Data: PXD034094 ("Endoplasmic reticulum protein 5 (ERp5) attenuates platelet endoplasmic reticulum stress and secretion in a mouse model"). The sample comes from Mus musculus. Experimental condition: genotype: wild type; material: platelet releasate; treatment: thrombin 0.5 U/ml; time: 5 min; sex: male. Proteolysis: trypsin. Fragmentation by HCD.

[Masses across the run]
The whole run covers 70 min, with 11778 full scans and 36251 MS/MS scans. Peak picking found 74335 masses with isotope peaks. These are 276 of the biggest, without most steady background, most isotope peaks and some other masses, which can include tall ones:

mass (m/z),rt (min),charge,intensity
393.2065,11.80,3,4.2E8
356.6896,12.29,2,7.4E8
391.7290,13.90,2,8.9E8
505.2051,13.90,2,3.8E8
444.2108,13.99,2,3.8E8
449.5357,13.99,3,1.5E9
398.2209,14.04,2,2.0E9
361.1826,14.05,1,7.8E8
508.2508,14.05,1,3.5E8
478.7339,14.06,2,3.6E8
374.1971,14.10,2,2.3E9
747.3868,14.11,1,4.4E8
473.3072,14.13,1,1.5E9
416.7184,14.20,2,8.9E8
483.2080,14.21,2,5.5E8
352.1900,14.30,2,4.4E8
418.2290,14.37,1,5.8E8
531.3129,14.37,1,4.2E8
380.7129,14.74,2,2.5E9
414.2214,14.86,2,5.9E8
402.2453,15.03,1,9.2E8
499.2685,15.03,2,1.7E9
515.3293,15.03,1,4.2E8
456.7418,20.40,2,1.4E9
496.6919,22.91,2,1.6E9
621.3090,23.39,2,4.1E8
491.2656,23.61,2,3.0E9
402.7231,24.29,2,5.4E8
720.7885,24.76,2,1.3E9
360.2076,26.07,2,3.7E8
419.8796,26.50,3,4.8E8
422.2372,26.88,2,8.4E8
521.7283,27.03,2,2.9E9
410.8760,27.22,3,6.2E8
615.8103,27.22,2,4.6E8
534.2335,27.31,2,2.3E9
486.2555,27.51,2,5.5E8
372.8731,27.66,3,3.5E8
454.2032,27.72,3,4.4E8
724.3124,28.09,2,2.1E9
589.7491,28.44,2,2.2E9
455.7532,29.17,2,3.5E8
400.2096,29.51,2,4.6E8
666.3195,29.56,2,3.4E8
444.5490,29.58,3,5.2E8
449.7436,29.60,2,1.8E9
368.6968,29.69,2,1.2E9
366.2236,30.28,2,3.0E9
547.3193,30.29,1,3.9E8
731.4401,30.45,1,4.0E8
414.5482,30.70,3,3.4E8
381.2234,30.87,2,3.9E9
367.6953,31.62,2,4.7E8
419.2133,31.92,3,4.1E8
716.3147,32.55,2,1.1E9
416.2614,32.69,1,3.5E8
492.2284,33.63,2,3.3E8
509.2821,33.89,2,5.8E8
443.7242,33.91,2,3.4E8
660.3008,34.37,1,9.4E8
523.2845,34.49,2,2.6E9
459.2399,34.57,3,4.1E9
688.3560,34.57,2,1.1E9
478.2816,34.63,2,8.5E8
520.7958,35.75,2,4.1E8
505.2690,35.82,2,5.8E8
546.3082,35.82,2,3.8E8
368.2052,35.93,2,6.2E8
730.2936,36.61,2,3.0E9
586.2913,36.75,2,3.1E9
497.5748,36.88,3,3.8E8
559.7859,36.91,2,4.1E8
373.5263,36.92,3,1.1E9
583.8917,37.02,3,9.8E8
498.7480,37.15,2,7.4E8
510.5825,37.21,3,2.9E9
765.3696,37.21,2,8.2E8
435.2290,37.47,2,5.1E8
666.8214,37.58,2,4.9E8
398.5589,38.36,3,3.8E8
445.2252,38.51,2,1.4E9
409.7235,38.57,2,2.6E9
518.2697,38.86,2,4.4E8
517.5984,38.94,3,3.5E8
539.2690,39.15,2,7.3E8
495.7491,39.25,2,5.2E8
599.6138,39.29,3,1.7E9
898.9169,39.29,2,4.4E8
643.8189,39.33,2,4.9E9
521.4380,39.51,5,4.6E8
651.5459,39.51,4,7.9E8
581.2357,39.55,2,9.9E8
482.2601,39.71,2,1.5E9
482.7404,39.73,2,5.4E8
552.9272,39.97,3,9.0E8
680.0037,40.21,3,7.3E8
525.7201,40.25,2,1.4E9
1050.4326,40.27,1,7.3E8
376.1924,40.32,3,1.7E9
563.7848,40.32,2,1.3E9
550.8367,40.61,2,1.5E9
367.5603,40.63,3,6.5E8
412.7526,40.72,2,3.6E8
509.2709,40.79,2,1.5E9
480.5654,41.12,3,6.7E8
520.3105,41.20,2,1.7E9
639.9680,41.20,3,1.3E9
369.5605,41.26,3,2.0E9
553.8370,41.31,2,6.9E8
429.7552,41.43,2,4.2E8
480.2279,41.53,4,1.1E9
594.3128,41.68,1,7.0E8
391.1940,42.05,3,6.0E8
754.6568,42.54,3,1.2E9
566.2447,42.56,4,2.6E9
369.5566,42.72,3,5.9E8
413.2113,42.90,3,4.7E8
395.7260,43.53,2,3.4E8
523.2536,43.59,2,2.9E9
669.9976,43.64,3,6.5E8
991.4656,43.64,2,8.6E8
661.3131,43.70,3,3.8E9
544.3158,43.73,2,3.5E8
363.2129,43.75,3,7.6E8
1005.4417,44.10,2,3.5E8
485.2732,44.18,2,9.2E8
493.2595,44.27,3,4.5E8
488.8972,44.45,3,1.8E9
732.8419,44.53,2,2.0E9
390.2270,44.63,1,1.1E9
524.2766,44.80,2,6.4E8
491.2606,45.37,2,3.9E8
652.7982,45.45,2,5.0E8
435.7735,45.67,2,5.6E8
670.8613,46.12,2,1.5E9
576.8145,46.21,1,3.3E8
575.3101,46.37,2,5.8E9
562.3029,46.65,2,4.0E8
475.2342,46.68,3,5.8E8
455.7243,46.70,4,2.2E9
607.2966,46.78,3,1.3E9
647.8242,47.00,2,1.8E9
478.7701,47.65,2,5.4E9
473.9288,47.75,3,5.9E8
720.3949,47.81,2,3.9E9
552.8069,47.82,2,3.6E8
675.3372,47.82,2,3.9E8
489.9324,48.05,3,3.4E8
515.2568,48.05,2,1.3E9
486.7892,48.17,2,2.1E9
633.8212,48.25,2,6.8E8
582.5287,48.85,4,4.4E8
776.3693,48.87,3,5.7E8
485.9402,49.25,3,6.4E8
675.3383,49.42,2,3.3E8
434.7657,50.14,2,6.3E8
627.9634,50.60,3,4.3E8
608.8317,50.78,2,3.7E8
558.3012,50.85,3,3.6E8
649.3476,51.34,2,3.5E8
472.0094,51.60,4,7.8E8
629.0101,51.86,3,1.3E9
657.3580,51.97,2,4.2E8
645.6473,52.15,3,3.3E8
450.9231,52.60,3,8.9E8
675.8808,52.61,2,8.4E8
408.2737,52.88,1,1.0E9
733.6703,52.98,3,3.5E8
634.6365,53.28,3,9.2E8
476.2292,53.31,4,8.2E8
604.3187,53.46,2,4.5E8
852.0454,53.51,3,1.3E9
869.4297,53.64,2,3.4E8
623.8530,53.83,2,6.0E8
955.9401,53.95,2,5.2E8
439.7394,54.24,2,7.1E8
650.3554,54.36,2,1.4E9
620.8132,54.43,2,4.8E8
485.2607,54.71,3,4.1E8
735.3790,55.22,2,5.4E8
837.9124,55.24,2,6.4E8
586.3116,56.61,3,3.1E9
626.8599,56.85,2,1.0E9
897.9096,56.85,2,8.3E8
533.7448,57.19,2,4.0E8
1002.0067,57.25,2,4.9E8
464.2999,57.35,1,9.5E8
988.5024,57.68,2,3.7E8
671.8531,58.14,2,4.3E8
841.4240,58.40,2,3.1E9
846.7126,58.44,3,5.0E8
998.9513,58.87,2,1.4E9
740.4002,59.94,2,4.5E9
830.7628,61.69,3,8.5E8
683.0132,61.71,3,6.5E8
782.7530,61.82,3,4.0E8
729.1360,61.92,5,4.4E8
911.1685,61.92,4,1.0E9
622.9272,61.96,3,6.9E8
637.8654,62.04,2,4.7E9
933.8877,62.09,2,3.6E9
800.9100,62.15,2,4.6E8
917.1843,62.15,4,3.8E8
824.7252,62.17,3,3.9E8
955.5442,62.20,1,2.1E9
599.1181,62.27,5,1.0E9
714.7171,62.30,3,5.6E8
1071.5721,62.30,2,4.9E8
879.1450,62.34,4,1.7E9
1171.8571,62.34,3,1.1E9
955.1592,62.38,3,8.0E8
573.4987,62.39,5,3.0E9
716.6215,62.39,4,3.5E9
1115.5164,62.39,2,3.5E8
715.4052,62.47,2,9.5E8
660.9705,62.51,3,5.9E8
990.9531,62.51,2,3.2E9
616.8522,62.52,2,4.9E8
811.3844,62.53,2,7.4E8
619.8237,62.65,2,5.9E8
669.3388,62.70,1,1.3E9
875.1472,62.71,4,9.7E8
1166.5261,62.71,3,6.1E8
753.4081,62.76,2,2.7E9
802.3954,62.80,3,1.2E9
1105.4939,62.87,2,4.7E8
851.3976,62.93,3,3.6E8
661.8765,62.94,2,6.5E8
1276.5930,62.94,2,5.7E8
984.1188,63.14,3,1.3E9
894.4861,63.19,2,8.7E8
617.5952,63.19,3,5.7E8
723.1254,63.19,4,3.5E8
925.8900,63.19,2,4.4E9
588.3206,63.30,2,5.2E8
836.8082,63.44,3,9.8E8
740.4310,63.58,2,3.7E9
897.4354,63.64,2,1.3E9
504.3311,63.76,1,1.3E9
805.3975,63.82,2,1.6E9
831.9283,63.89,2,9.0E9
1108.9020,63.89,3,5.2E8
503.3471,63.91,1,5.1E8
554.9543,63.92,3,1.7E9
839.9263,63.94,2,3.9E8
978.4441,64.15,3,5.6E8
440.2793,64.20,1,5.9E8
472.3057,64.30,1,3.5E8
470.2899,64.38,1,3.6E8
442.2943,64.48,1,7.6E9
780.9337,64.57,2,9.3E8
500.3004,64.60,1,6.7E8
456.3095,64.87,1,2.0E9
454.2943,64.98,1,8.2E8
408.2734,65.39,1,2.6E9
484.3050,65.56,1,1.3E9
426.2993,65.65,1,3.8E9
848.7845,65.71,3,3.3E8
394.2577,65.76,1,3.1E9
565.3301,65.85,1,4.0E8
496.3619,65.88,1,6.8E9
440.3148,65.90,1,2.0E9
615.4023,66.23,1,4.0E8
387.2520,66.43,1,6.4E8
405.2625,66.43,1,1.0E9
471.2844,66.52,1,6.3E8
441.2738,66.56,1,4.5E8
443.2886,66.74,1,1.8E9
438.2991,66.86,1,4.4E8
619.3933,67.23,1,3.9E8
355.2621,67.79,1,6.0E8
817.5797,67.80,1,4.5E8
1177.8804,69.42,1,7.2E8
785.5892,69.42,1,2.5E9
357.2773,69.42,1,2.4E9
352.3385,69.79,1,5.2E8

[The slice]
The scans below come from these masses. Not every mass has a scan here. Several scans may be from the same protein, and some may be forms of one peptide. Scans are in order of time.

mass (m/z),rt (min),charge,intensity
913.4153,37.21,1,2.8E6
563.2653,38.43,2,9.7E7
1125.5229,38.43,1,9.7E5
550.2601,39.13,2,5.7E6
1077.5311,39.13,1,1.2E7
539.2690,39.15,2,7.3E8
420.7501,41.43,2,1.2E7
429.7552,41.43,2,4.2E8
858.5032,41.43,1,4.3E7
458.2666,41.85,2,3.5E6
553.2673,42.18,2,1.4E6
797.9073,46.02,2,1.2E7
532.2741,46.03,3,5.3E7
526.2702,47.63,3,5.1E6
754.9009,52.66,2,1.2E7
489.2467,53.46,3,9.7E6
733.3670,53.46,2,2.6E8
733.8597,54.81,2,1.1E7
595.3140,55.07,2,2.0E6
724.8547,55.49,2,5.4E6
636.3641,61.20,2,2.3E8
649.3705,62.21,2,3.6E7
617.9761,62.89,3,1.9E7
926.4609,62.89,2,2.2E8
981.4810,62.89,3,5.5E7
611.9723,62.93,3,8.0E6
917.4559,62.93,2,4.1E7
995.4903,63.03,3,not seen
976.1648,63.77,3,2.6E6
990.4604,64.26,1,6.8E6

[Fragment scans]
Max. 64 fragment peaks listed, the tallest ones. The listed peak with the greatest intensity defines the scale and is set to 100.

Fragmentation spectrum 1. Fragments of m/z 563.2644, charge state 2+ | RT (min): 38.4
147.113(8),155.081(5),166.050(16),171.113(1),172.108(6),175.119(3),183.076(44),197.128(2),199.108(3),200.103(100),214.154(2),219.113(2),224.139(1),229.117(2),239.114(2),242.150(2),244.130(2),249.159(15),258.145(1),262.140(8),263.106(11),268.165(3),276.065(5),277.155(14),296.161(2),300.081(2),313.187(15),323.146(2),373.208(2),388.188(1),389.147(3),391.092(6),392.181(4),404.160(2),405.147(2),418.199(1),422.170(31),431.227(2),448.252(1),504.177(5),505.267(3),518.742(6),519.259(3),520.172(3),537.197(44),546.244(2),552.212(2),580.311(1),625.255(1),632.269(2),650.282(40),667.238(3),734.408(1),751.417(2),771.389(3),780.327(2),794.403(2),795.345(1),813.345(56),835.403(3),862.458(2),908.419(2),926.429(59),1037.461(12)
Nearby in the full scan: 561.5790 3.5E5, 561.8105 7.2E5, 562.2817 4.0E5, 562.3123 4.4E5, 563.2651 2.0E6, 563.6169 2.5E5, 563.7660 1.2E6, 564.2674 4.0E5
Assignment: AQLYIDC[Carbamidomethyl]DK
Certainty: 0.99
Next best: none found
Protein: Thrombospondin-1 (Thbs1, P35441)
Peaks accounted for:
ion	m/z
b2	200.103
y7	926.429
y6	813.345
y4	537.197
b2-NH3	183.076
y5	650.282
y3	422.170
int. LY-CO	249.159
b3	313.187
int. LY	277.155
y8-NH3	1037.461
y1	147.113
y2	262.140
int. DC[Carbamidomethyl]D	391.092
a2	172.108
y8-H2O++	518.742
int. DC[Carbamidomethyl]	276.065
int. IDC[Carbamidomethyl]D	504.177
int. YID	392.181
int. IDC[Carbamidomethyl]	389.147
y4-NH3	520.172
int. LYID	505.267
y3-NH3	405.147
y5-H2O	632.269
y3-H2O	404.160
int. QL-CO	214.154
b3-NH3	296.161
y2-H2O	244.130
y7-H2O	908.419
int. ID	229.117
int. YIDC[Carbamidomethyl]	552.212
int. QL	242.150

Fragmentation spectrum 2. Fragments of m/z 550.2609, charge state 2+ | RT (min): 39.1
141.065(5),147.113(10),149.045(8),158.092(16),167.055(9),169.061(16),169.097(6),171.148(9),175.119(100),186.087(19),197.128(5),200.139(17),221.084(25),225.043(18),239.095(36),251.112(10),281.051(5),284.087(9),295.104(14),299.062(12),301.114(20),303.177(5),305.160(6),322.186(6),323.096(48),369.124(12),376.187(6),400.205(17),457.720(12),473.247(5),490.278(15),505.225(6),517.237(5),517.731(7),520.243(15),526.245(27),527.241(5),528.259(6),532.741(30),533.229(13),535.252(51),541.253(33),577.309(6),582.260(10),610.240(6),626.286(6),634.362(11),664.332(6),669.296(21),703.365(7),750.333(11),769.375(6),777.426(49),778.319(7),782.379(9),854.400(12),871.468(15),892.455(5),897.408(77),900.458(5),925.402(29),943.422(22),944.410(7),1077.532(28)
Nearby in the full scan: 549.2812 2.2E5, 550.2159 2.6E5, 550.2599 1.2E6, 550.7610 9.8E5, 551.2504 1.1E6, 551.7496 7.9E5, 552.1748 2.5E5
Assignment: GQDLSSPAFR with a sodium ion in place of a proton (+21.982 Da) (unlocalised)
Certainty: 0.90
Next best: none found
Protein: Thrombospondin-1 (Thbs1, P35441)
Peaks accounted for:
ion	m/z
y1	175.119
y8-NH3	897.408
y7	777.426
b3	323.096
precursor-H2O++	541.253
b9	925.402
b2	186.087
b2-NH3	169.061
a2	158.092
y4	490.278
a3	295.104
y8++	457.720
b6	610.240
y5	577.309
y2	322.186
y2-NH3	305.160
int. PA	169.097
y4-NH3	473.247

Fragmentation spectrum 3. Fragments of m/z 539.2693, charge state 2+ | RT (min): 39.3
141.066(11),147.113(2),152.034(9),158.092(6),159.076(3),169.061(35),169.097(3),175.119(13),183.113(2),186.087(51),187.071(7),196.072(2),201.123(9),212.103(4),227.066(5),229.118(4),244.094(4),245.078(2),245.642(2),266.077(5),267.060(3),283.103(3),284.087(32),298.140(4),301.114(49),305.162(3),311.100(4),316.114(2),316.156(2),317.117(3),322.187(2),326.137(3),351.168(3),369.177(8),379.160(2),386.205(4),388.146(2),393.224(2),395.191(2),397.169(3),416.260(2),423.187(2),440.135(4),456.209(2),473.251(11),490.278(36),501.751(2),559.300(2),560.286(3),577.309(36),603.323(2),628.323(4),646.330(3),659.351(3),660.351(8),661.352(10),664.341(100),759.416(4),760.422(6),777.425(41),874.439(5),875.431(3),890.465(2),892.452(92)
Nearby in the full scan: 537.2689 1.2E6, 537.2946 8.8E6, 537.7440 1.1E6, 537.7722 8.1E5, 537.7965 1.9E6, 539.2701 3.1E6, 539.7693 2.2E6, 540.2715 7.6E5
Against scan 2, this peptide measures about 21.98 Da lighter. The peaks in common include that scan's b2, y1, y2, y4, y5 and y7. Shifted by that mass: that scan's b3 to 301.114.
Assignment: GQDLSSPAFR
Certainty: 0.99
Next best: none found
Protein: Thrombospondin-1 (Thbs1, P35441)
Peaks accounted for:
ion	m/z
y6	664.341
y8	892.452
b2	186.087
b3	301.114
y7	777.425
y5	577.309
y4	490.278
b2-NH3	169.061
b3-NH3	284.087
y1	175.119
y4-NH3	473.251
int. LS	201.123
a2	158.092
y8-H2O	874.439
int. DL	229.118
int. QD	244.094
y7-H2O	759.416
y2-NH3	305.162
b3-H2O	283.103
y6-H2O	646.330
y5-NH3	560.286
int. PA	169.097
b4-NH3	397.169
y8-NH3	875.431
y2	322.187
y9-H2O++	501.751
y3	393.224
y5-H2O	559.300
int. LS-H2O	183.113

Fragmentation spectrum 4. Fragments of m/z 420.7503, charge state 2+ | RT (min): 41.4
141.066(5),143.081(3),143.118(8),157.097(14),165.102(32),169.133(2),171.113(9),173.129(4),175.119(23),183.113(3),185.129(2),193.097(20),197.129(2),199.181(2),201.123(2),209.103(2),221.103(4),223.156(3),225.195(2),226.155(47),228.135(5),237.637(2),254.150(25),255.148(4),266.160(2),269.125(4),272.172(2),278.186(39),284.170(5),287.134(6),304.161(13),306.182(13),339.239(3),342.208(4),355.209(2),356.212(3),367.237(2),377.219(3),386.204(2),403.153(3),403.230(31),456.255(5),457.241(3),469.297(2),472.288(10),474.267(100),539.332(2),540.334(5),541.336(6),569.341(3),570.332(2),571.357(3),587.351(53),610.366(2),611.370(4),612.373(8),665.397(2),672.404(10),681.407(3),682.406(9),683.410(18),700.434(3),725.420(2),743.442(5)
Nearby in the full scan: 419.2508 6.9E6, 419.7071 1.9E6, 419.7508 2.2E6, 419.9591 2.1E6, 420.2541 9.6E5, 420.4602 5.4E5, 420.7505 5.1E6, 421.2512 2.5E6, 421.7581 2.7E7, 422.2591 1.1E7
Assignment: GT[Dehydrated]LLAVER
Certainty: 0.90
Next best: none found
Protein: Thrombospondin-1 (Thbs1, P35441)
Peaks accounted for:
ion	m/z
y4	474.267
y5	587.351
a3	226.155
y3	403.230
b3	254.150
y1	175.119
y6-NH3	683.410
y2	304.161
int. AV	171.113
int. AV-CO	143.118
y2-NH3	287.134
y4-H2O	456.255
b2	141.066
y6-NH3++	342.208
a4	339.239
y6	700.434
y5-H2O	569.341
y4-NH3	457.241
y3-NH3	386.204
y4++	237.637
int. LA	185.129
int. T[Dehydrated]L	197.129
b4	367.237
int. T[Dehydrated]L-CO	169.133

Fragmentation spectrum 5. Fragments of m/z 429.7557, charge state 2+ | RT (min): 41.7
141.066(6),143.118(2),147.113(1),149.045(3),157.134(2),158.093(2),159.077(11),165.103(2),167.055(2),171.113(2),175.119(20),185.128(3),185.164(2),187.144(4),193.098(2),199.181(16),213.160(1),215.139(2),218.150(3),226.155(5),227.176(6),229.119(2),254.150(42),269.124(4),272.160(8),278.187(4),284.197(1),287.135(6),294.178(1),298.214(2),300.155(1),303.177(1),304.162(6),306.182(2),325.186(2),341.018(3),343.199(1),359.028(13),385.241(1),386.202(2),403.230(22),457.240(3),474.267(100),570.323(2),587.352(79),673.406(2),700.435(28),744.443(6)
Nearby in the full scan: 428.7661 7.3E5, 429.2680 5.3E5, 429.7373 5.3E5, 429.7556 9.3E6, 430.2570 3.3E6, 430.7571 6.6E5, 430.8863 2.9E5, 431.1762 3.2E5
Compared with scan 4, this peptide measures about 18.01 Da heavier. Shared peaks include scan 4's y1, y2, y3, y4, y5 and y6. Shifted by that mass: that scan's b2 to 159.077, b3 to 272.160, b4 to 385.241.
Assignment: GTLLAVER
Certainty: 0.99
Next best: none found
Protein: Thrombospondin-1 (Thbs1, P35441)
Peaks accounted for:
ion	m/z
y4	474.267
y5	587.352
b3-H2O	254.150
y6	700.435
y3	403.230
y1	175.119
int. LL-CO	199.181
b2	159.077
b3	272.160
int. LL	227.176
y2-NH3	287.135
y2	304.162
b2-H2O	141.066
int. TL-CO	187.144
int. LA	185.128
y4-NH3	457.240
int. AV-CO	143.118
y1-NH3	158.093
y3-NH3	386.202
int. AV	171.113
int. VE	229.119
y5-NH3	570.323
int. LA-CO	157.134
int. LLA	298.214
int. TL	215.139
int. LAV	284.197
int. AVE	300.155
b4	385.241
y5++	294.178

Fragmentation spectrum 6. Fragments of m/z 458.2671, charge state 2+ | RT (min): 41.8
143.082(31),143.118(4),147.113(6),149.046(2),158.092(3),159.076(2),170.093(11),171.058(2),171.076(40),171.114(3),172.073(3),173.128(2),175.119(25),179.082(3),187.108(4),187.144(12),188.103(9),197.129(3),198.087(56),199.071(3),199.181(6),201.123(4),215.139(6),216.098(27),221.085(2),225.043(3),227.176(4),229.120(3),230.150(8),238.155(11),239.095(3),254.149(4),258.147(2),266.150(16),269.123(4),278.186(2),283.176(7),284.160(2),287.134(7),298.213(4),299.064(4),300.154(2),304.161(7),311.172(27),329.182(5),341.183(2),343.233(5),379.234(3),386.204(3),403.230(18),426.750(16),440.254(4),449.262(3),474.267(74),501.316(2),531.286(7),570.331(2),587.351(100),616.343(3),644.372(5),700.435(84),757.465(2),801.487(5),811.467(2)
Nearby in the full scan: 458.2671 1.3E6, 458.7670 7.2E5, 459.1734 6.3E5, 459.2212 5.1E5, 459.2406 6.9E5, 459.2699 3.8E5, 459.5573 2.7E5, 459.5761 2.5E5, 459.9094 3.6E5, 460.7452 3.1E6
Compared with scan 5, this peptide measures about 57.02 Da heavier. The peaks in common include that scan's y1, y2, y3, y4, y5 and y6. Moved by the same mass: scan 5's b2 to 216.098, b3 to 329.182.
Assignment: [Carbamidomethyl]-GTLLAVER
Certainty: 0.75
Next best: none found
Protein: Thrombospondin-1 (Thbs1, P35441), if the peptide is right
Peaks accounted for:
ion	m/z
y5	587.351
y6	700.435
y4	474.267
b2-H2O	198.087
b2	216.098
b3-H2O	311.172
y1	175.119
y3	403.230
int. TL-CO	187.144
a2	188.103
y2-NH3	287.134
y2	304.161
int. TL	215.139
int. LL-CO	199.181
b3	329.182
y7	801.487
int. VE-CO	201.123
int. LL	227.176
int. AV-CO	143.118
int. LLA	298.213
int. TL-H2O	197.129
int. VE	229.120
y3-NH3	386.204
int. AV	171.114
y1-NH3	158.092
precursor-H2O++	449.262
int. AVE	300.154

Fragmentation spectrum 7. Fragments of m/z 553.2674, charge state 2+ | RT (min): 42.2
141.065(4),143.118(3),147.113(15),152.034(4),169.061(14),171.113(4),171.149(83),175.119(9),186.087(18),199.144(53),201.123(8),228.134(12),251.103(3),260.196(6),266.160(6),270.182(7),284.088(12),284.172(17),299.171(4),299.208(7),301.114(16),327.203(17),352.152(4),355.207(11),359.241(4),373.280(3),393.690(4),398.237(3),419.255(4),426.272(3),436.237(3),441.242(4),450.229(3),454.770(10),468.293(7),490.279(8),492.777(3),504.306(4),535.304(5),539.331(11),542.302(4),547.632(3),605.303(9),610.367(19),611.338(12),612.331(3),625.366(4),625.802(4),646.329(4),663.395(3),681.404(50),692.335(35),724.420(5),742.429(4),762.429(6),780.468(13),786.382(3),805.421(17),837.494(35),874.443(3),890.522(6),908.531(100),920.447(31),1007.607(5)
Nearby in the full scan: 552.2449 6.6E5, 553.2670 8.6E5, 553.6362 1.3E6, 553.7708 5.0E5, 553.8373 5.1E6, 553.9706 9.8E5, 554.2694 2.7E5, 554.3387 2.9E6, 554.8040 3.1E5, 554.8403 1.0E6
Relative to scan 3, this peptide measures about 28.00 Da heavier. The peaks in common include that scan's b2, b3, y1 and y4. Moved by the same mass: scan 3's y5 to 605.303, y6 to 692.335, y7 to 805.421, y8 to 920.447.
Assignment: GQDLSS[Formyl]PAFR
Certainty: 0.90
Next best: none found
Protein: Thrombospondin-1 (Thbs1, P35441)
Peaks accounted for:
ion	m/z
y6	692.335
y8	920.447
b2	186.087
y7	805.421
b3	301.114
b2-NH3	169.061
b3-NH3	284.088
y5	605.303
y1	175.119
y4	490.279

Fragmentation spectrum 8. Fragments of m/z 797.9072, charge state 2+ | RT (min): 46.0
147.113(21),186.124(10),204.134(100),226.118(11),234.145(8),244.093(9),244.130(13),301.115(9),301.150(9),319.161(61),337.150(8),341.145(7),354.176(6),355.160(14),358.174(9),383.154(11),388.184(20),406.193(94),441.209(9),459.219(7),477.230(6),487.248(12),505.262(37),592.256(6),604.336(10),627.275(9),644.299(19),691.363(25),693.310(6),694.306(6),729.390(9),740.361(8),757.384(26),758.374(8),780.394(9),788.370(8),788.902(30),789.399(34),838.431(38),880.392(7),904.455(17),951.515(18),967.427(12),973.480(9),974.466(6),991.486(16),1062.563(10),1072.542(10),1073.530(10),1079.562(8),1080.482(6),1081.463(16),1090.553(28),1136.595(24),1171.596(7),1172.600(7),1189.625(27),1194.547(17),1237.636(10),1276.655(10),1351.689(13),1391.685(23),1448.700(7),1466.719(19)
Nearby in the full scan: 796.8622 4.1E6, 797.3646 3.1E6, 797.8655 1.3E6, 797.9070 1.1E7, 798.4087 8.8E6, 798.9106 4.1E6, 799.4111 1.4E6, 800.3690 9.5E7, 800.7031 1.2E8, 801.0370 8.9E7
Assignment: KDNTGQIFSVVSN[Deamidated]GK
Certainty: 0.99
Next best: none found
Protein: Thrombospondin-1 (Thbs1, P35441)
Peaks accounted for:
ion	m/z
y2	204.134
y4	406.193
y3	319.161
y8	838.431
y5	505.262
precursor-NH3++	789.399
precursor-H2O++	788.902
b10	1090.553
b11	1189.625
b7	757.384
y7	691.363
y11	1136.595
b13	1391.685
y1	147.113
y4-H2O	388.184
b6	644.299
y14	1466.719
y9	951.515
b8	904.455
b9	991.486
b2	244.130
y13	1351.689
y5-H2O	487.248
b2-H2O	226.118
b12	1276.655
y6	604.336
b10-H2O	1072.542
y12	1237.636
y2-H2O	186.124
a10	1062.563
b10-NH3	1073.530
b3	358.174
b6-NH3	627.275
b9-H2O	973.480
a7	729.390
y3-H2O	301.150
b4-H2O	441.209
b7-NH3	740.361
b3-NH3	341.145
b11-NH3	1172.600
b4	459.219
b14	1448.700
b9-NH3	974.466

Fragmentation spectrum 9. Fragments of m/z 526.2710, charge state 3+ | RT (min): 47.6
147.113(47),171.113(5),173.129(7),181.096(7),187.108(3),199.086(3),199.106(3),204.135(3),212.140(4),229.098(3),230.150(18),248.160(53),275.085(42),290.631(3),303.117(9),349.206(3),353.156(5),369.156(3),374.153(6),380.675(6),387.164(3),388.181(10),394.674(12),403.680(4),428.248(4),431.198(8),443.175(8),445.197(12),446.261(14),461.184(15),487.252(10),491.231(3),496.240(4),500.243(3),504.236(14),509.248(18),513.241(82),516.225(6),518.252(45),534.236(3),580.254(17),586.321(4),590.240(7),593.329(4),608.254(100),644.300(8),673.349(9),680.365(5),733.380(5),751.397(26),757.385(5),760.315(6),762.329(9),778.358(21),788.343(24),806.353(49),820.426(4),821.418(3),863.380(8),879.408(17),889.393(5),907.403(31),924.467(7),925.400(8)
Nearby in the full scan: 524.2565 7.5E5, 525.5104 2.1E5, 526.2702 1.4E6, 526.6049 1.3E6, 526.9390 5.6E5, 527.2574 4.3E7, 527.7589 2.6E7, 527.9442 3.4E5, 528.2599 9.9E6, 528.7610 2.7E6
Assignment: unidentified

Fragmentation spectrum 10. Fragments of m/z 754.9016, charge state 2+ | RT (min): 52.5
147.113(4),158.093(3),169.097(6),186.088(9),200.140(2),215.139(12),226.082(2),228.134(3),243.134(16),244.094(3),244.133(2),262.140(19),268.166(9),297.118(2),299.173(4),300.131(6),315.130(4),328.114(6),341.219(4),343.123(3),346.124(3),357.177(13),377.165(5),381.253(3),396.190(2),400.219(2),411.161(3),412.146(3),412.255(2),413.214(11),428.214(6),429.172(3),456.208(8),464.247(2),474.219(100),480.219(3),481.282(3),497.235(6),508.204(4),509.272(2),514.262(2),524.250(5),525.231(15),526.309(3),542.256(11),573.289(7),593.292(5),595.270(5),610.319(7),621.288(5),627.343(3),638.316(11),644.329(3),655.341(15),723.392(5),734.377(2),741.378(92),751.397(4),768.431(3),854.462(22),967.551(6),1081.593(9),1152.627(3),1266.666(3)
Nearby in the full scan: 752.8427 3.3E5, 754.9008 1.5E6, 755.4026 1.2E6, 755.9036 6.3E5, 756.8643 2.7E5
Assignment: IENANLIPAVPDDK
Certainty: 0.99
Next best: none found
Protein: Thrombospondin-1 (Thbs1, P35441)
Peaks accounted for:
ion	m/z
y4	474.219
y7	741.378
y8	854.462
y2	262.140
b2	243.134
b6	655.341
b5-NH3	525.231
b3	357.177
a2	215.139
b6-NH3	638.316
int. NANL	413.214
b5	542.256
int. NA	186.088
int. PAV	268.166
y10	1081.593
y4-H2O	456.208
y5	573.289
int. PDD	328.114
y9	967.551
int. NAN	300.131
b4	428.214
int. PA	169.097
int. PAVPDD	595.270
y3	377.165
b5-H2O	524.250
b7-NH3	751.397
int. NLI	341.219
int. ENA	315.130
y1	147.113
int. ANL	299.173
y11	1152.627
y12	1266.666
int. NL	228.134
int. EN	244.094
y6	644.329
b7	768.431
int. IPAV	381.253
a6	627.343
int. NA-CO	158.093
int. ENAN	429.172
a5	514.262
int. EN-H2O	226.082
int. ENA-H2O	297.118
int. ANLI	412.255
a4	400.219
y2-H2O	244.133
int. NL-CO	200.140

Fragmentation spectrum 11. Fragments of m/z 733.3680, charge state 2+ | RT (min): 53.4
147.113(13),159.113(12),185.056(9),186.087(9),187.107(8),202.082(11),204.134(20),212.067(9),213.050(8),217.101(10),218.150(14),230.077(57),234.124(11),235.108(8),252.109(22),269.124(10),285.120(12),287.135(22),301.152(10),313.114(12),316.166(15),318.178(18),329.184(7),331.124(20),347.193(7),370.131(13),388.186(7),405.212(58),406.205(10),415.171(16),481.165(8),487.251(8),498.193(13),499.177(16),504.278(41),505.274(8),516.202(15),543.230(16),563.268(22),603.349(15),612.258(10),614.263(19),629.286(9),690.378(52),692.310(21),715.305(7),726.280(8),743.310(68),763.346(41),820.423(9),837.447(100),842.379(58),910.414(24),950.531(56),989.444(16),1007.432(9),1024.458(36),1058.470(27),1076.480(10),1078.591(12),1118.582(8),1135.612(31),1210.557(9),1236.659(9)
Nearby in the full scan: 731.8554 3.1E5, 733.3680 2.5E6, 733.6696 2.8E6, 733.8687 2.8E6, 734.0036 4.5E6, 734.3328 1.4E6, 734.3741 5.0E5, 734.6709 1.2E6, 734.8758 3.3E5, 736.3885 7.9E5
Assignment: DNTGQIFSVVSNGK
Certainty: 0.99
Next best: none found
Protein: Thrombospondin-1 (Thbs1, P35441)
Peaks accounted for:
ion	m/z
y8	837.447
y4	405.212
b2	230.077
y9	950.531
y7	690.378
y5	504.278
y11	1135.612
int. TGQ	287.135
b3	331.124
y2	204.134
y3	318.178
b5-NH3	499.177
y6	603.349
b5	516.202
b5-H2O	498.193
y1	147.113
y10	1078.591
b3-H2O	313.114
a2	202.082
y3-NH3	301.152
int. TGQ-H2O	269.124
b6-NH3	612.258
y12	1236.659
int. GQ	186.087
b2-H2O	212.067
b6	629.286
y8-NH3	820.423
y2-NH3	187.107
int. FS	235.108
y11-NH3	1118.582
b2-NH3	213.050
y5-NH3	487.251
y4-NH3	388.186
Apparently also in the isolation window: NHYQAEVFSVNFAESEEAK, charge 3, m/z 733.67; its peaks: y2 218.150, b2 252.109, y3 347.193, b3 415.171, b4 543.230, y5 563.268, y6 692.310, b6 743.310, y7 763.346, b7 842.379, y8 910.414, b8 989.444, y9 1024.458, b9 1076.480, y11 1210.557

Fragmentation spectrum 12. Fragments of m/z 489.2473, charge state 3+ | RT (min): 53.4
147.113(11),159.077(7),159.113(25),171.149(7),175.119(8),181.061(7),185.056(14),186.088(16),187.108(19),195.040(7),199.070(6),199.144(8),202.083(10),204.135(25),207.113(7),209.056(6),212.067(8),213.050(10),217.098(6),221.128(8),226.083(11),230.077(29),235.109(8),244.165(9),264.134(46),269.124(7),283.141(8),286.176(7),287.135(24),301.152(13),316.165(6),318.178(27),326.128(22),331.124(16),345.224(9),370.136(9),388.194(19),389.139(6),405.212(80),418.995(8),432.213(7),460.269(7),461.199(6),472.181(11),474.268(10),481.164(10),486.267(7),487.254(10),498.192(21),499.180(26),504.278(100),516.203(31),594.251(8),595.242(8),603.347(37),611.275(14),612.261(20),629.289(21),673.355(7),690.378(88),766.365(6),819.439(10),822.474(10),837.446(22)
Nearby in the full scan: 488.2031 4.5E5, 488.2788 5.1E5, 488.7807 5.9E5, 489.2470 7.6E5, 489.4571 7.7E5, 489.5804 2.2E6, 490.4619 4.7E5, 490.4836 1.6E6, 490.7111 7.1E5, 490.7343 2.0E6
Same neutral mass as scan 11, at another charge and at about the same time. Shared peaks include that scan's y1, y2, y3, y4, y5, y6, y7 and y8.
Assignment: DNTGQIFSVVSNGK
Certainty: 0.99
Next best: none found
Protein: Thrombospondin-1 (Thbs1, P35441)
Peaks accounted for:
ion	m/z
y5	504.278
y7	690.378
y4	405.212
y6	603.347
b5	516.203
b2	230.077
y3	318.178
b5-NH3	499.180
y2	204.135
int. TGQ	287.135
y8	837.446
b6	629.289
b5-H2O	498.192
b6-NH3	612.261
y2-NH3	187.108
b3	331.124
int. GQ	186.088
b6-H2O	611.275
y3-NH3	301.152
y1	147.113
y5-NH3	487.254
b2-NH3	213.050
y8-H2O	819.439
a2	202.083
b4-H2O	370.136
int. VV	199.144
int. FS	235.109
b2-H2O	212.067
int. SVV	286.176
int. TGQ-H2O	269.124
int. VV-CO	171.149
int. TG	159.077
y7-NH3	673.355
y5-H2O	486.267
int. FS-CO	207.113
int. FS-H2O	217.098

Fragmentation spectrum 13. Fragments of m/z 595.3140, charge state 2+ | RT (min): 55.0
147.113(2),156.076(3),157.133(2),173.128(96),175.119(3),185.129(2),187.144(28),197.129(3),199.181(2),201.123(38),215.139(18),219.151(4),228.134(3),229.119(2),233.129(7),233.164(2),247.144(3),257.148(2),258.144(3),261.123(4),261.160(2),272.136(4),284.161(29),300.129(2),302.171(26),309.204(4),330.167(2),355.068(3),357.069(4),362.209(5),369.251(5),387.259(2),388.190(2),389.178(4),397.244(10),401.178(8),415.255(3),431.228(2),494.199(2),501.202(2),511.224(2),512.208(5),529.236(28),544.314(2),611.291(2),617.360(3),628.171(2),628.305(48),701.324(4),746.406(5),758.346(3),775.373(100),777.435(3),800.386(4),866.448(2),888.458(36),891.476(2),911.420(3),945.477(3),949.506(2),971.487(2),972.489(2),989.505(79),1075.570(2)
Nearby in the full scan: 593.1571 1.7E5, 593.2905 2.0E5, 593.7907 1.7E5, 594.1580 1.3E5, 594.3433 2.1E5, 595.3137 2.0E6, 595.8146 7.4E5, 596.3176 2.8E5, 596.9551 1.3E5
Assignment: SITLFVQED[Dehydrated]R
Certainty: 0.85
Next best: none found
Protein: Thrombospondin-1 (Thbs1, P35441)
Peaks accounted for:
ion	m/z
y6	775.373
a2	173.128
y8	989.505
y5	628.305
b2	201.123
y7	888.458
b3-H2O	284.161
int. IT-CO	187.144
y4	529.236
b3	302.171
int. IT	215.139
b4-H2O	397.244
y3	401.178
int. TLF	362.209
y4-NH3	512.208
y2	272.136
int. FV-CO	219.151
int. FV	247.144
y1	175.119
b4	415.255
int. VQ	228.134
int. IT-H2O	197.129
y6-NH3	758.346
int. LF-CO	233.164
int. LF	261.160
b5-H2O	544.314
y4-H2O	511.224
y6++	388.190
y8-H2O	971.487
a4	387.259

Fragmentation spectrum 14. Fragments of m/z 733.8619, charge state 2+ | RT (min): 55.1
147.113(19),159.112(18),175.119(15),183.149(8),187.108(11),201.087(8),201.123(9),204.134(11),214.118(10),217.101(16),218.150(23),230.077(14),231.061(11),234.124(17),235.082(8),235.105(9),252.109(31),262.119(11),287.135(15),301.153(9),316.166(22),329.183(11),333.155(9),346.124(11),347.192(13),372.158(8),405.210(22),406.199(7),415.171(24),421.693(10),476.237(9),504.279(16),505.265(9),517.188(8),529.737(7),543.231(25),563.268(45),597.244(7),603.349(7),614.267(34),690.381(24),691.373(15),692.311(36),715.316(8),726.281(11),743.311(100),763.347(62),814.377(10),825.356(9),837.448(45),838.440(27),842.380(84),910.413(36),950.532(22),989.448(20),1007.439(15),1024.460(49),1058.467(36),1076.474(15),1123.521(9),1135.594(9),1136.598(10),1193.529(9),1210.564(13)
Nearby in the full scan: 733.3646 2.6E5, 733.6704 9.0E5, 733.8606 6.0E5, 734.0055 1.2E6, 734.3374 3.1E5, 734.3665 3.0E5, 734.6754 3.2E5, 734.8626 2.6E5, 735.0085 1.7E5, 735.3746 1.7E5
Against scan 11, the neutral mass is about 0.99 Da heavier. Recurring here: that scan's y1, y2, y4, y5, y6, y7, y8 and y9. Shifted by that mass: that scan's b5 to 517.188, y11 to 1136.598.
Assignment: DNTGQ[Deamidated]IFSVVSNGK
Certainty: 0.55
Next best: DN[Deamidated]TGQIFSVVSNGK (confidence 0.45)
Protein: Thrombospondin-1 (Thbs1, P35441)
Fragments explained for the leading candidate:
ion	m/z
y8	837.448
y7	690.381
y4	405.210
y9	950.532
y1	147.113
y5	504.279
b2	230.077
y2-NH3	187.108
y2	204.134
y11	1136.598
y3-NH3	301.153
b5	517.188
y6	603.349

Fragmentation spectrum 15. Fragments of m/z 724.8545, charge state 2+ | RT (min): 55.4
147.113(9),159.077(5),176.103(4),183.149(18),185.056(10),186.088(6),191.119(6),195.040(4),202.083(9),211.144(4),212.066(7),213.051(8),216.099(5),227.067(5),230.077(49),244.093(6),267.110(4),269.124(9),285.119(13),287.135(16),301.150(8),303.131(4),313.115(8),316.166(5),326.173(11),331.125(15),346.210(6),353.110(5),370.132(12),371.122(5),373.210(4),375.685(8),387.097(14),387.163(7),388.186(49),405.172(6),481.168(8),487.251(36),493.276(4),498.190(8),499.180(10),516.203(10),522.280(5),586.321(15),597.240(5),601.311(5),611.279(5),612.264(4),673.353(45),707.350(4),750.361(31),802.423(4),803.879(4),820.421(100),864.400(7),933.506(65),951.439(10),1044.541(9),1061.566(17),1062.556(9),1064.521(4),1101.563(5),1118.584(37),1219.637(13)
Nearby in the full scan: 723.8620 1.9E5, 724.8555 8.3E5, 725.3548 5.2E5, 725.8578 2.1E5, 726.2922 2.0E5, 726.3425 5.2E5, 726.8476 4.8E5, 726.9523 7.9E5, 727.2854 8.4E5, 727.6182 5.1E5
Relative to scan 12, this peptide measures about 17.03 Da lighter. Shared peaks include scan 12's b2, b3, b5 and y1. Moved by the same mass: scan 12's y3 to 301.150, y4 to 388.186, y5 to 487.251, y6 to 586.321, y7 to 673.353.
Assignment: DNTGQIFSVVSN[Ammonia-loss]GK
Certainty: 0.70
Next best: none found
Protein: Thrombospondin-1 (Thbs1, P35441), if the peptide is right
Peaks accounted for:
ion	m/z
y8	820.421
y9	933.506
b2	230.077
y4	388.186
y7	673.353
y11	1118.584
y5	487.251
y10	1061.566
int. TGQ	287.135
y6	586.321
b3	331.125
y12	1219.637
b4-H2O	370.132
b5	516.203
int. SN[Ammonia-loss]	185.056
b5-NH3	499.180
y1	147.113
y10-NH3	1044.541
a2	202.083
int. TGQ-H2O	269.124
b5-H2O	498.190
b3-H2O	313.115
b2-NH3	213.051
y3	301.150
b2-H2O	212.066
int. GQ	186.088
y12-H2O++	601.311
y11-NH3	1101.563
int. TG	159.077
int. NT	216.099
b4-NH3	371.122
b6-H2O	611.279
y10-H2O++	522.280
a3	303.131
int. SVVS	373.210
b6-NH3	612.264

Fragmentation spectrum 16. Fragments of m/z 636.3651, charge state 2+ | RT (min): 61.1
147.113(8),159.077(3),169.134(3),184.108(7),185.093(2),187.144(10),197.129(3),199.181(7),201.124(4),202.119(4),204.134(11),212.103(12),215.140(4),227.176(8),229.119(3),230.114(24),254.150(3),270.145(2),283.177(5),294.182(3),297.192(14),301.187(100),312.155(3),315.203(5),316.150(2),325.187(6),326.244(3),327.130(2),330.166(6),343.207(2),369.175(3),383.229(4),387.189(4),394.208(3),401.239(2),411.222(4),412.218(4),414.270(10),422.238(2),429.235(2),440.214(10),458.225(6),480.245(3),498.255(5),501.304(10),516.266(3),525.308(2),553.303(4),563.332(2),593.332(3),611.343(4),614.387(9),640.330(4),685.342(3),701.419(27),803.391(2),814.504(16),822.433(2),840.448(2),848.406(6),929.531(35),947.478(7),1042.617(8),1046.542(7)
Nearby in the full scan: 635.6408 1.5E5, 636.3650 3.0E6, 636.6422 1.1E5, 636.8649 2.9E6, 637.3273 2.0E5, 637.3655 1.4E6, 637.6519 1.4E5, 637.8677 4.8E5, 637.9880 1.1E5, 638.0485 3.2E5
Assignment: AGTLDLSLSLPGK
Certainty: 0.99
Next best: none found
Protein: Thrombospondin-1 (Thbs1, P35441)
Peaks accounted for:
ion	m/z
y3	301.187
y9	929.531
y7	701.419
b3	230.114
y8	814.504
b3-H2O	212.103
y2	204.134
int. TL-CO	187.144
b5-H2O	440.214
y4	414.270
y5	501.304
y6	614.387
y10	1042.617
y1	147.113
b4-H2O	325.187
int. TLD	330.166
b5	458.225
y3-H2O	283.177
b7-H2O	640.330
a3	202.119
int. LS	201.124
int. GTLD	387.189
int. TL	215.140
b6-H2O	553.303
int. LD	229.119
int. GT	159.077
int. TLD-H2O	312.155
int. TL-H2O	197.129
b9-H2O	840.448
int. DLS	316.150
int. LDLS	429.235
y11-H2O++	563.332
int. LSLS	401.239

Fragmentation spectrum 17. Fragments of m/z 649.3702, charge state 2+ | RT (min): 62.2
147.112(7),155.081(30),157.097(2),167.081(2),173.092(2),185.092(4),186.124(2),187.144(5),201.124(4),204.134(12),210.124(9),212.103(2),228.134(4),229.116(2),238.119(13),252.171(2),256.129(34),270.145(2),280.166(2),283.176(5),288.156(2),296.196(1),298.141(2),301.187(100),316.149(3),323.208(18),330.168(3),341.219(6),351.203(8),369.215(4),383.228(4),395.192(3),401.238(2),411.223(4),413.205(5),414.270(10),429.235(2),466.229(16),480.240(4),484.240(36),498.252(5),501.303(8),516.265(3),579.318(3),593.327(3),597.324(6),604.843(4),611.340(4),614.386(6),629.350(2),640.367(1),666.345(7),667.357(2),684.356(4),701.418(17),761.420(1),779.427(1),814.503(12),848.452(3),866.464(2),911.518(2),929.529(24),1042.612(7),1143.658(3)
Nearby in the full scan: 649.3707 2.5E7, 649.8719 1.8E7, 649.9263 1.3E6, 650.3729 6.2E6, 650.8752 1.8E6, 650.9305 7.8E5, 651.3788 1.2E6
Compared with scan 16, the neutral mass is about 26.01 Da heavier. Shared peaks include that scan's y3, y4, y5, y6, y7, y8, y9 and y10. Shifted by that mass: that scan's b3 to 256.129, b5 to 484.240.
Assignment: [Delta:H(2)C(2)]-AGTLDLSLSLPGK
Certainty: 0.85
Next best: none found
Protein: Thrombospondin-1 (Thbs1, P35441)
Peaks accounted for:
ion	m/z
y3	301.187
b5	484.240
b3	256.129
b2	155.081
y9	929.529
y7	701.418
b5-H2O	466.229
b3-H2O	238.119
y2	204.134
y8	814.503
y4	414.270
y5	501.303
b4-H2O	351.203
y10	1042.612
b7-H2O	666.345
y1	147.112
y6	614.386
b6	597.324
a4	341.219
y3-H2O	283.176
a3	228.134
int. LS	201.124
b7	684.356
b4	369.215
b6-H2O	579.318
int. TLD	330.168
y11	1143.658
int. DLS	316.149
int. SLS-H2O	270.145
y2-H2O	186.124
int. SLS	288.156
int. LD	229.116
int. DLS-H2O	298.141
int. LDLS	429.235
b9-H2O	866.464
y9-H2O	911.518
int. LSLS	401.238
b8-H2O	779.427
precursor-H2O++	640.367

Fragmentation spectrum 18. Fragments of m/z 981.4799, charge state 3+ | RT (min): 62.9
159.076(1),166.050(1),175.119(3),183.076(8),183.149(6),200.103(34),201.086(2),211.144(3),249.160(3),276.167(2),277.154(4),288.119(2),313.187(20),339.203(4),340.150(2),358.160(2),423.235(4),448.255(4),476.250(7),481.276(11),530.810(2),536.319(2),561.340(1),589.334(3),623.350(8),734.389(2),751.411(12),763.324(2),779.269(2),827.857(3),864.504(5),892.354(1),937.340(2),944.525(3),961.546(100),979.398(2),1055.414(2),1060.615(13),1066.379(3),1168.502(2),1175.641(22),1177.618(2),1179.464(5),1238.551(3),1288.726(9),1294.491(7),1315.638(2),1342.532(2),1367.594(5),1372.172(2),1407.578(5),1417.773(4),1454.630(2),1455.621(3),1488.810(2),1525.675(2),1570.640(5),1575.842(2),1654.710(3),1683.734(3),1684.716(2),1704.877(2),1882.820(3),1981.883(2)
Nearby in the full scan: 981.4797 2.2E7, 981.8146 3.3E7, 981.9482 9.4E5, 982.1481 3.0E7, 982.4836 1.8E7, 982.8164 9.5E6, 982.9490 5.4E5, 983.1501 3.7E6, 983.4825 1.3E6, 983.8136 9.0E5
Assignment: AQLYIDC[Carbamidomethyl]DKMESAELDVPIQSIFTR
Certainty: 0.99
Next best: none found
Protein: Thrombospondin-1 (Thbs1, P35441)
Peaks accounted for:
ion	m/z
y8	961.546
b2	200.103
y10	1175.641
b3	313.187
y9	1060.615
y6	751.411
y8++	481.276
y11	1288.726
b2-NH3	183.076
y5	623.350
b4	476.250
int. PI-CO	183.149
b11	1367.594
int. LY	277.154
y12	1417.773
y3	423.235
int. PIQ	339.203
a4	448.255
int. PI	211.144
b5	589.334
b16	1882.820
int. LY-CO	249.160
b14++	827.857
y8-NH3	944.525
b14	1654.710
b10	1238.551
y1	175.119
y14	1575.842
int. ELD-H2O	340.150
b17	1981.883
int. ESA	288.119
y22++	1315.638
y4	536.319
y9++	530.810
b13	1525.675
int. AE	201.086
y13	1488.810
int. ELD	358.160
y23++	1372.172
b12	1454.630
y2	276.167
y15	1704.877
y6-NH3	734.389
a5	561.340
int. SA	159.076

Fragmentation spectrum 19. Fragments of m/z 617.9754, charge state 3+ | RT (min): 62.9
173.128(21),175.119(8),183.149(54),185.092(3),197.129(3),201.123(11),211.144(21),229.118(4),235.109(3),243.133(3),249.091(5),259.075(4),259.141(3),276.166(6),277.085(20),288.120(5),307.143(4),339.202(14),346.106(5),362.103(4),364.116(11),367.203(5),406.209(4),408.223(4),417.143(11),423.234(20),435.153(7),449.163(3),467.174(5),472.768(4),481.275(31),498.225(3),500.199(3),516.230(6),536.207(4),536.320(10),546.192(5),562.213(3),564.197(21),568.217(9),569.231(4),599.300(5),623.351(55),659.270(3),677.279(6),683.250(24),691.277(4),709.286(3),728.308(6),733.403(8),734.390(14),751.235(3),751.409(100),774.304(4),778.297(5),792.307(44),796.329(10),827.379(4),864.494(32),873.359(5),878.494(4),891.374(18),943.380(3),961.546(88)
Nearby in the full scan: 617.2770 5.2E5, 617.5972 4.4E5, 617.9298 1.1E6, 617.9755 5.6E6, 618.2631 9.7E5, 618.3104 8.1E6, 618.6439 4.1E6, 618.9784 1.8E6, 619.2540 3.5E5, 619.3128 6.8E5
Against scan 18, the neutral mass is about 1090.51 Da lighter. Shared peaks include scan 18's y1, y2, y3, y4, y5, y6, y8 and y8++. Moved by the same mass: that scan's b11 to 277.085 (b2 here), b12 to 364.116 (b3 here), b13 to 435.153 (b4 here), b14 to 564.197 (b5 here), b16 to 792.307 (b7 here).
Assignment: M[Oxidation]ESAELDVPIQSIFTR
Certainty: 0.99
Next best: none found
Protein: Thrombospondin-1 (Thbs1, P35441)
Peaks accounted for:
ion	m/z
y6	751.409
y8	961.546
y5	623.351
int. PI-CO	183.149
b7	792.307
y7	864.494
y8++	481.275
int. PI	211.144
b5	564.197
b2	277.085
y3	423.234
b8	891.374
int. PIQ	339.202
b3	364.116
b4-H2O	417.143
y4	536.320
y6-H2O	733.403
y1	175.119
b4	435.153
y2	276.166
b6	677.279
b7-CH4SO	728.308
y6-H2O++	367.203
b3-H2O	346.106
b8-H2O	873.359
int. ESA	288.120
a2	249.091
int. LD	229.118
b2-H2O	259.075
b8-CH4SO	827.379
y8-NH3++	472.768
y3-NH3	406.209
b6-H2O	659.270
int. VP	197.129
b5-CH4SO	500.199
int. EL	243.133
y2-NH3	259.141
Apparently also in the isolation window: TVMDDFAQFLDTC[Carbamidomethyl]C[Carbamidomethyl]K, charge 3, m/z 617.59; its peaks: b2 201.123, y2 307.143, y3 467.174, b5 562.213, y4 568.217, y5 683.250, b6 709.286, y6 796.329

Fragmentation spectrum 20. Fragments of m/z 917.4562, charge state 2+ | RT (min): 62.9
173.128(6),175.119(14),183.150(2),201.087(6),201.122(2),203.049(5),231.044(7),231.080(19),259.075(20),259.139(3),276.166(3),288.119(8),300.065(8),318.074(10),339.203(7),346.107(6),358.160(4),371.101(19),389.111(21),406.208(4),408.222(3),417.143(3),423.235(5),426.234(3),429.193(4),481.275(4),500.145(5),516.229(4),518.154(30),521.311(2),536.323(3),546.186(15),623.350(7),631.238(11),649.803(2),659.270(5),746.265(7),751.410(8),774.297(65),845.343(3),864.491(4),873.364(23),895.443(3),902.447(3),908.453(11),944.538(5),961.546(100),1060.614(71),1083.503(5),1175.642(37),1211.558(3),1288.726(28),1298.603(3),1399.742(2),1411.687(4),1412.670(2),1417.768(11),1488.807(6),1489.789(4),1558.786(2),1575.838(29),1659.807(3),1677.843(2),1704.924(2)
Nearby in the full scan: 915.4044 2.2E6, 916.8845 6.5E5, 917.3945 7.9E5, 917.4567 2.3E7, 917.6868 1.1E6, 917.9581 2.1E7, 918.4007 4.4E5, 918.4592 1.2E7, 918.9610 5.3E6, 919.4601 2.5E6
Compared with scan 19, this peptide measures about 18.01 Da lighter. Shared peaks include scan 19's y2, y3, y4, y5, y6, y7, y8 and y8++. Shifted by that mass: that scan's b2 to 259.075, b3 to 346.107, b4 to 417.143, b5 to 546.186, b6 to 659.270.
Assignment: M[Oxidation]E[Dehydrated]SAELDVPIQSIFTR
Certainty: 0.90
Next best: none found
Protein: Thrombospondin-1 (Thbs1, P35441)
Peaks accounted for:
ion	m/z
y8	961.546
y9	1060.614
b7	774.297
y10	1175.642
y14	1575.838
y11	1288.726
b8	873.364
b2	259.075
a2	231.080
b5	546.186
y1	175.119
precursor-H2O++	908.453
y12	1417.768
int. SAE	288.119
y6	751.410
y5	623.350
int. PIQ	339.203
y13	1488.807
int. AE	201.087
int. SI-CO	173.128
b3	346.107
y3	423.235
b10	1083.503
b6	659.270
y3-NH3	406.208
y8++	481.275
int. ELD	358.160
y7	864.491
b13	1411.687
b11	1211.558
b15	1659.807
b4	417.143
y2	276.166
y2-NH3	259.139
y4	536.323
b12	1298.603
int. PIQS	426.234
int. SI	201.122

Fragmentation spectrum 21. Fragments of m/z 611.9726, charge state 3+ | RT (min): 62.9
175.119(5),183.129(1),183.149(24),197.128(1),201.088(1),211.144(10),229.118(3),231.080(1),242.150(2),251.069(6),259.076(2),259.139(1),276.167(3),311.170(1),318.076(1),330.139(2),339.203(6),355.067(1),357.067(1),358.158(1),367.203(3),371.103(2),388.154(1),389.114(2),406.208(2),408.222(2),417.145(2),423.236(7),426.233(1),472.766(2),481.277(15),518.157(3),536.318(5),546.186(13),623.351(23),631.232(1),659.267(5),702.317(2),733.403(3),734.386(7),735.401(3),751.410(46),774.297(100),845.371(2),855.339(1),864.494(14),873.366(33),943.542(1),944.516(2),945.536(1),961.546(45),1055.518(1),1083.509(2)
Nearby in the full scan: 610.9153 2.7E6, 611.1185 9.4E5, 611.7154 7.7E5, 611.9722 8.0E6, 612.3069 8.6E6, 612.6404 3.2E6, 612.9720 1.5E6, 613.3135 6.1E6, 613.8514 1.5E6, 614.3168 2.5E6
Same neutral mass as scan 20, at another charge and at about the same time. The peaks in common include that scan's y2, y3, y4, y5, y6, y7, y8 and y8++.
Assignment: M[Oxidation]E[Dehydrated]SAELDVPIQSIFTR
Certainty: 0.60
Next best: M[Oxidation]ES[Dehydrated]AELDVPIQSIFTR (confidence 0.15); M[Oxidation]ESAE[Dehydrated]LDVPIQSIFTR (confidence 0.15)
Protein: Thrombospondin-1 (Thbs1, P35441)
Fragments explained for the leading candidate:
ion	m/z
b7	774.297
y6	751.410
y8	961.546
b8	873.366
int. PI-CO	183.149
y5	623.351
y8++	481.277
y7	864.494
b5	546.186
int. PI	211.144
y3	423.236
y6-NH3	734.386
int. PIQ	339.203
b6	659.267
y4	536.318
y1	175.119
y6-H2O	733.403
int. LD	229.118
y2	276.167
y6-H2O++	367.203
y8-NH3	944.516
a8	845.371
y3-NH3	406.208
b10	1083.509
y8-NH3++	472.766
b2	259.076
b4	417.145
int. IQ	242.150
int. VP	197.128
y2-NH3	259.139
a2	231.080
y8-H2O	943.542
int. AE	201.088
int. PIQS	426.233

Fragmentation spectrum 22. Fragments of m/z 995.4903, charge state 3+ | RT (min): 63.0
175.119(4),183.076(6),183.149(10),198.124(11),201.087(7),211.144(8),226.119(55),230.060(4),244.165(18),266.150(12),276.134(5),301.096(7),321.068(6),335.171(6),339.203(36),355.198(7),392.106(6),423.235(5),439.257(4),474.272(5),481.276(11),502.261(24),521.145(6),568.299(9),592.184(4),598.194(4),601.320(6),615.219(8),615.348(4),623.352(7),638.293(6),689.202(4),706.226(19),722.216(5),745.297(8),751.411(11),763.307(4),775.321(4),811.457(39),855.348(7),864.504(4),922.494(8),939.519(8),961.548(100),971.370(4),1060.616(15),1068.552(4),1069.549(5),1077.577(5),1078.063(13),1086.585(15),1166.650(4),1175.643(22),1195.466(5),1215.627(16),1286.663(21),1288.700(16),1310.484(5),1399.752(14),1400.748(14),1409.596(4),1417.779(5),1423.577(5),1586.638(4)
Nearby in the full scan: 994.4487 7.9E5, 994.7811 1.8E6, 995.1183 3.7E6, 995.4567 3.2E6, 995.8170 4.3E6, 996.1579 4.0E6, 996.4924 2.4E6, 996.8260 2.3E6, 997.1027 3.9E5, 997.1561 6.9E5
Compared with scan 18, the neutral mass is about 42.03 Da heavier. Recurring here: scan 18's y3, y5, y6, y8, y8++, y9, y10 and y12. Shifted by that mass: scan 18's b11 to 1409.596.
Assignment: [Delta:H(2)C(2)]-AQLYIDC[Carbamidomethyl]DKM[Oxidation]ESAELDVPIQSIFTR
Certainty: 0.90
Next best: none found
Protein: Thrombospondin-1 (Thbs1, P35441)
Peaks accounted for:
ion	m/z
y8	961.548
b2	226.119
b3	339.203
b4	502.261
y10	1175.643
y9	1060.616
y12-NH3	1400.748
y12-H2O	1399.752
y6	751.411
y8++	481.276
a2	198.124
int. PI-CO	183.149
int. PI	211.144
y5	623.352
int. AE	201.087
int. AE-H2O	183.076
y12	1417.779
a4	474.272
y3	423.235
y7	864.504
b11	1409.596
b5	615.348
y1	175.119

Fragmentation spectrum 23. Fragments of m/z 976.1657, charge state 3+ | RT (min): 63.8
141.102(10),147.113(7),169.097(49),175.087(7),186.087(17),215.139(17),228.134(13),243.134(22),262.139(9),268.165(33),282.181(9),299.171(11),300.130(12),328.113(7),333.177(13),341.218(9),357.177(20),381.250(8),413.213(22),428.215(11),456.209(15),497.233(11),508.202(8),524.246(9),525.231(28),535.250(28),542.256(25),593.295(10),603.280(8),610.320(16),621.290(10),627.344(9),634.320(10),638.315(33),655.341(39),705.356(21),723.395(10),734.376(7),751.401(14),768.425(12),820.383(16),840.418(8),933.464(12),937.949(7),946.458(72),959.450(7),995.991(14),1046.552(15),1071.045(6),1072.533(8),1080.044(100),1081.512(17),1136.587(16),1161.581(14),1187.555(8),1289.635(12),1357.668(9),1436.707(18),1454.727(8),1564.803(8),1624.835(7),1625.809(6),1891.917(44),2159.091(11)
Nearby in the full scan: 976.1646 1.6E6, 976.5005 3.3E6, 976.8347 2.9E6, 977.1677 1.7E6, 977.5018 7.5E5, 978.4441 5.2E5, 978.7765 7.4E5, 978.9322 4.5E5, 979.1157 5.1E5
Relative to scan 10, this peptide measures about 1417.69 Da heavier. Recurring here: scan 10's b2, b3, b4, b5, b6, b7, y1 and y2. Shifted by that mass: scan 10's y4 to 1891.917 (y16 here).
Assignment: IENANLIPAVPDDKFQDLLDAVW[Oxidation]ADK
Certainty: 0.75
Next best: none found
Protein: Thrombospondin-1 (Thbs1, P35441), if the peptide is right
Peaks accounted for:
ion	m/z
y19++	1080.044
y16++	946.458
int. PA	169.097
y16	1891.917
b6	655.341
int. PAV	268.165
b6-NH3	638.315
y4	535.250
b5-NH3	525.231
b5	542.256
b2	243.134
int. NANL	413.213
y6	705.356
b3	357.177
y12	1436.707
int. NA	186.087
a2	215.139
y20++	1136.587
y7	820.383
int. PDDK	456.209
y9	1046.552
b7-NH3	751.401
y17++	995.991
y10	1161.581
y3	333.177
int. NL	228.134
int. NAN	300.130
y8	933.464
y11	1289.635
b7	768.425
b4	428.215
int. ANL	299.171
y5	634.320
int. PA-CO	141.102
b5-H2O	524.246
int. NLI	341.218
a6	627.344
int. IPA	282.181
y2	262.139
y13	1564.803
int. IPAV	381.250
y14++	840.418
int. PDDKF	603.280
int. PDD	328.113
y1	147.113
y16-NH3++	937.949

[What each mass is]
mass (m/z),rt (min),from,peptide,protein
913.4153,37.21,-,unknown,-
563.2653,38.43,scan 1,AQLYIDC[Carbamidomethyl]DK,Thbs1
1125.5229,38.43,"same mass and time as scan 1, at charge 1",AQLYIDC[Carbamidomethyl]DK,Thbs1
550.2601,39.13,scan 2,"GQDLSSPAFR, carrying a sodium ion in place of a proton (+21.982 Da) at an undetermined site",Thbs1
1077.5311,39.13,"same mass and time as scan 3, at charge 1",GQDLSSPAFR,Thbs1
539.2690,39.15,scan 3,GQDLSSPAFR,Thbs1
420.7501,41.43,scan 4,GT[Dehydrated]LLAVER,Thbs1
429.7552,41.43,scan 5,GTLLAVER,Thbs1
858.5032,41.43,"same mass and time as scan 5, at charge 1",GTLLAVER,Thbs1
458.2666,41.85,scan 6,[Carbamidomethyl]-GTLLAVER (uncertain),"Thbs1, if the peptide is right"
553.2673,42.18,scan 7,GQDLSS[Formyl]PAFR,Thbs1
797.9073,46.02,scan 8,KDNTGQIFSVVSN[Deamidated]GK,Thbs1
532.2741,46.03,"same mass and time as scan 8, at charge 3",KDNTGQIFSVVSN[Deamidated]GK,Thbs1
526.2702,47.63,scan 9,unknown,-
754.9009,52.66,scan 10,IENANLIPAVPDDK,Thbs1
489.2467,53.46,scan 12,DNTGQIFSVVSNGK,Thbs1
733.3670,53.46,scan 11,DNTGQIFSVVSNGK,Thbs1
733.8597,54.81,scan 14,DNTGQ[Deamidated]IFSVVSNGK (site uncertain),Thbs1
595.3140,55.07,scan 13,SITLFVQED[Dehydrated]R,Thbs1
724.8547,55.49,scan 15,DNTGQIFSVVSN[Ammonia-loss]GK (uncertain),"Thbs1, if the peptide is right"
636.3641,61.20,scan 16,AGTLDLSLSLPGK,Thbs1
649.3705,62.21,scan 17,[Delta:H(2)C(2)]-AGTLDLSLSLPGK,Thbs1
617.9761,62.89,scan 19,M[Oxidation]ESAELDVPIQSIFTR,Thbs1
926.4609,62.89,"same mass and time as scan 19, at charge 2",M[Oxidation]ESAELDVPIQSIFTR,Thbs1
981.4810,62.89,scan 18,AQLYIDC[Carbamidomethyl]DKMESAELDVPIQSIFTR,Thbs1
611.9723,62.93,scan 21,M[Oxidation]E[Dehydrated]SAELDVPIQSIFTR (site uncertain),Thbs1
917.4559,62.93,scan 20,M[Oxidation]E[Dehydrated]SAELDVPIQSIFTR,Thbs1
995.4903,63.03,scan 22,[Delta:H(2)C(2)]-AQLYIDC[Carbamidomethyl]DKM[Oxidation]ESAELDVPIQSIFTR,Thbs1
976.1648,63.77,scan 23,IENANLIPAVPDDKFQDLLDAVW[Oxidation]ADK (uncertain),"Thbs1, if the peptide is right"
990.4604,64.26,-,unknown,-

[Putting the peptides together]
- Scans 1, 2, 3, 4, 5, 7, 8, 10, 11, 12, 13, 14, 16, 17, 18, 19, 20, 21 and 22: 10 peptides of Thrombospondin-1 (Thbs1, P35441). These scans cover residues 51-74, 102-137 and 155-189 of its 1170 residues. Scans 6, 15 and 23 may belong here too.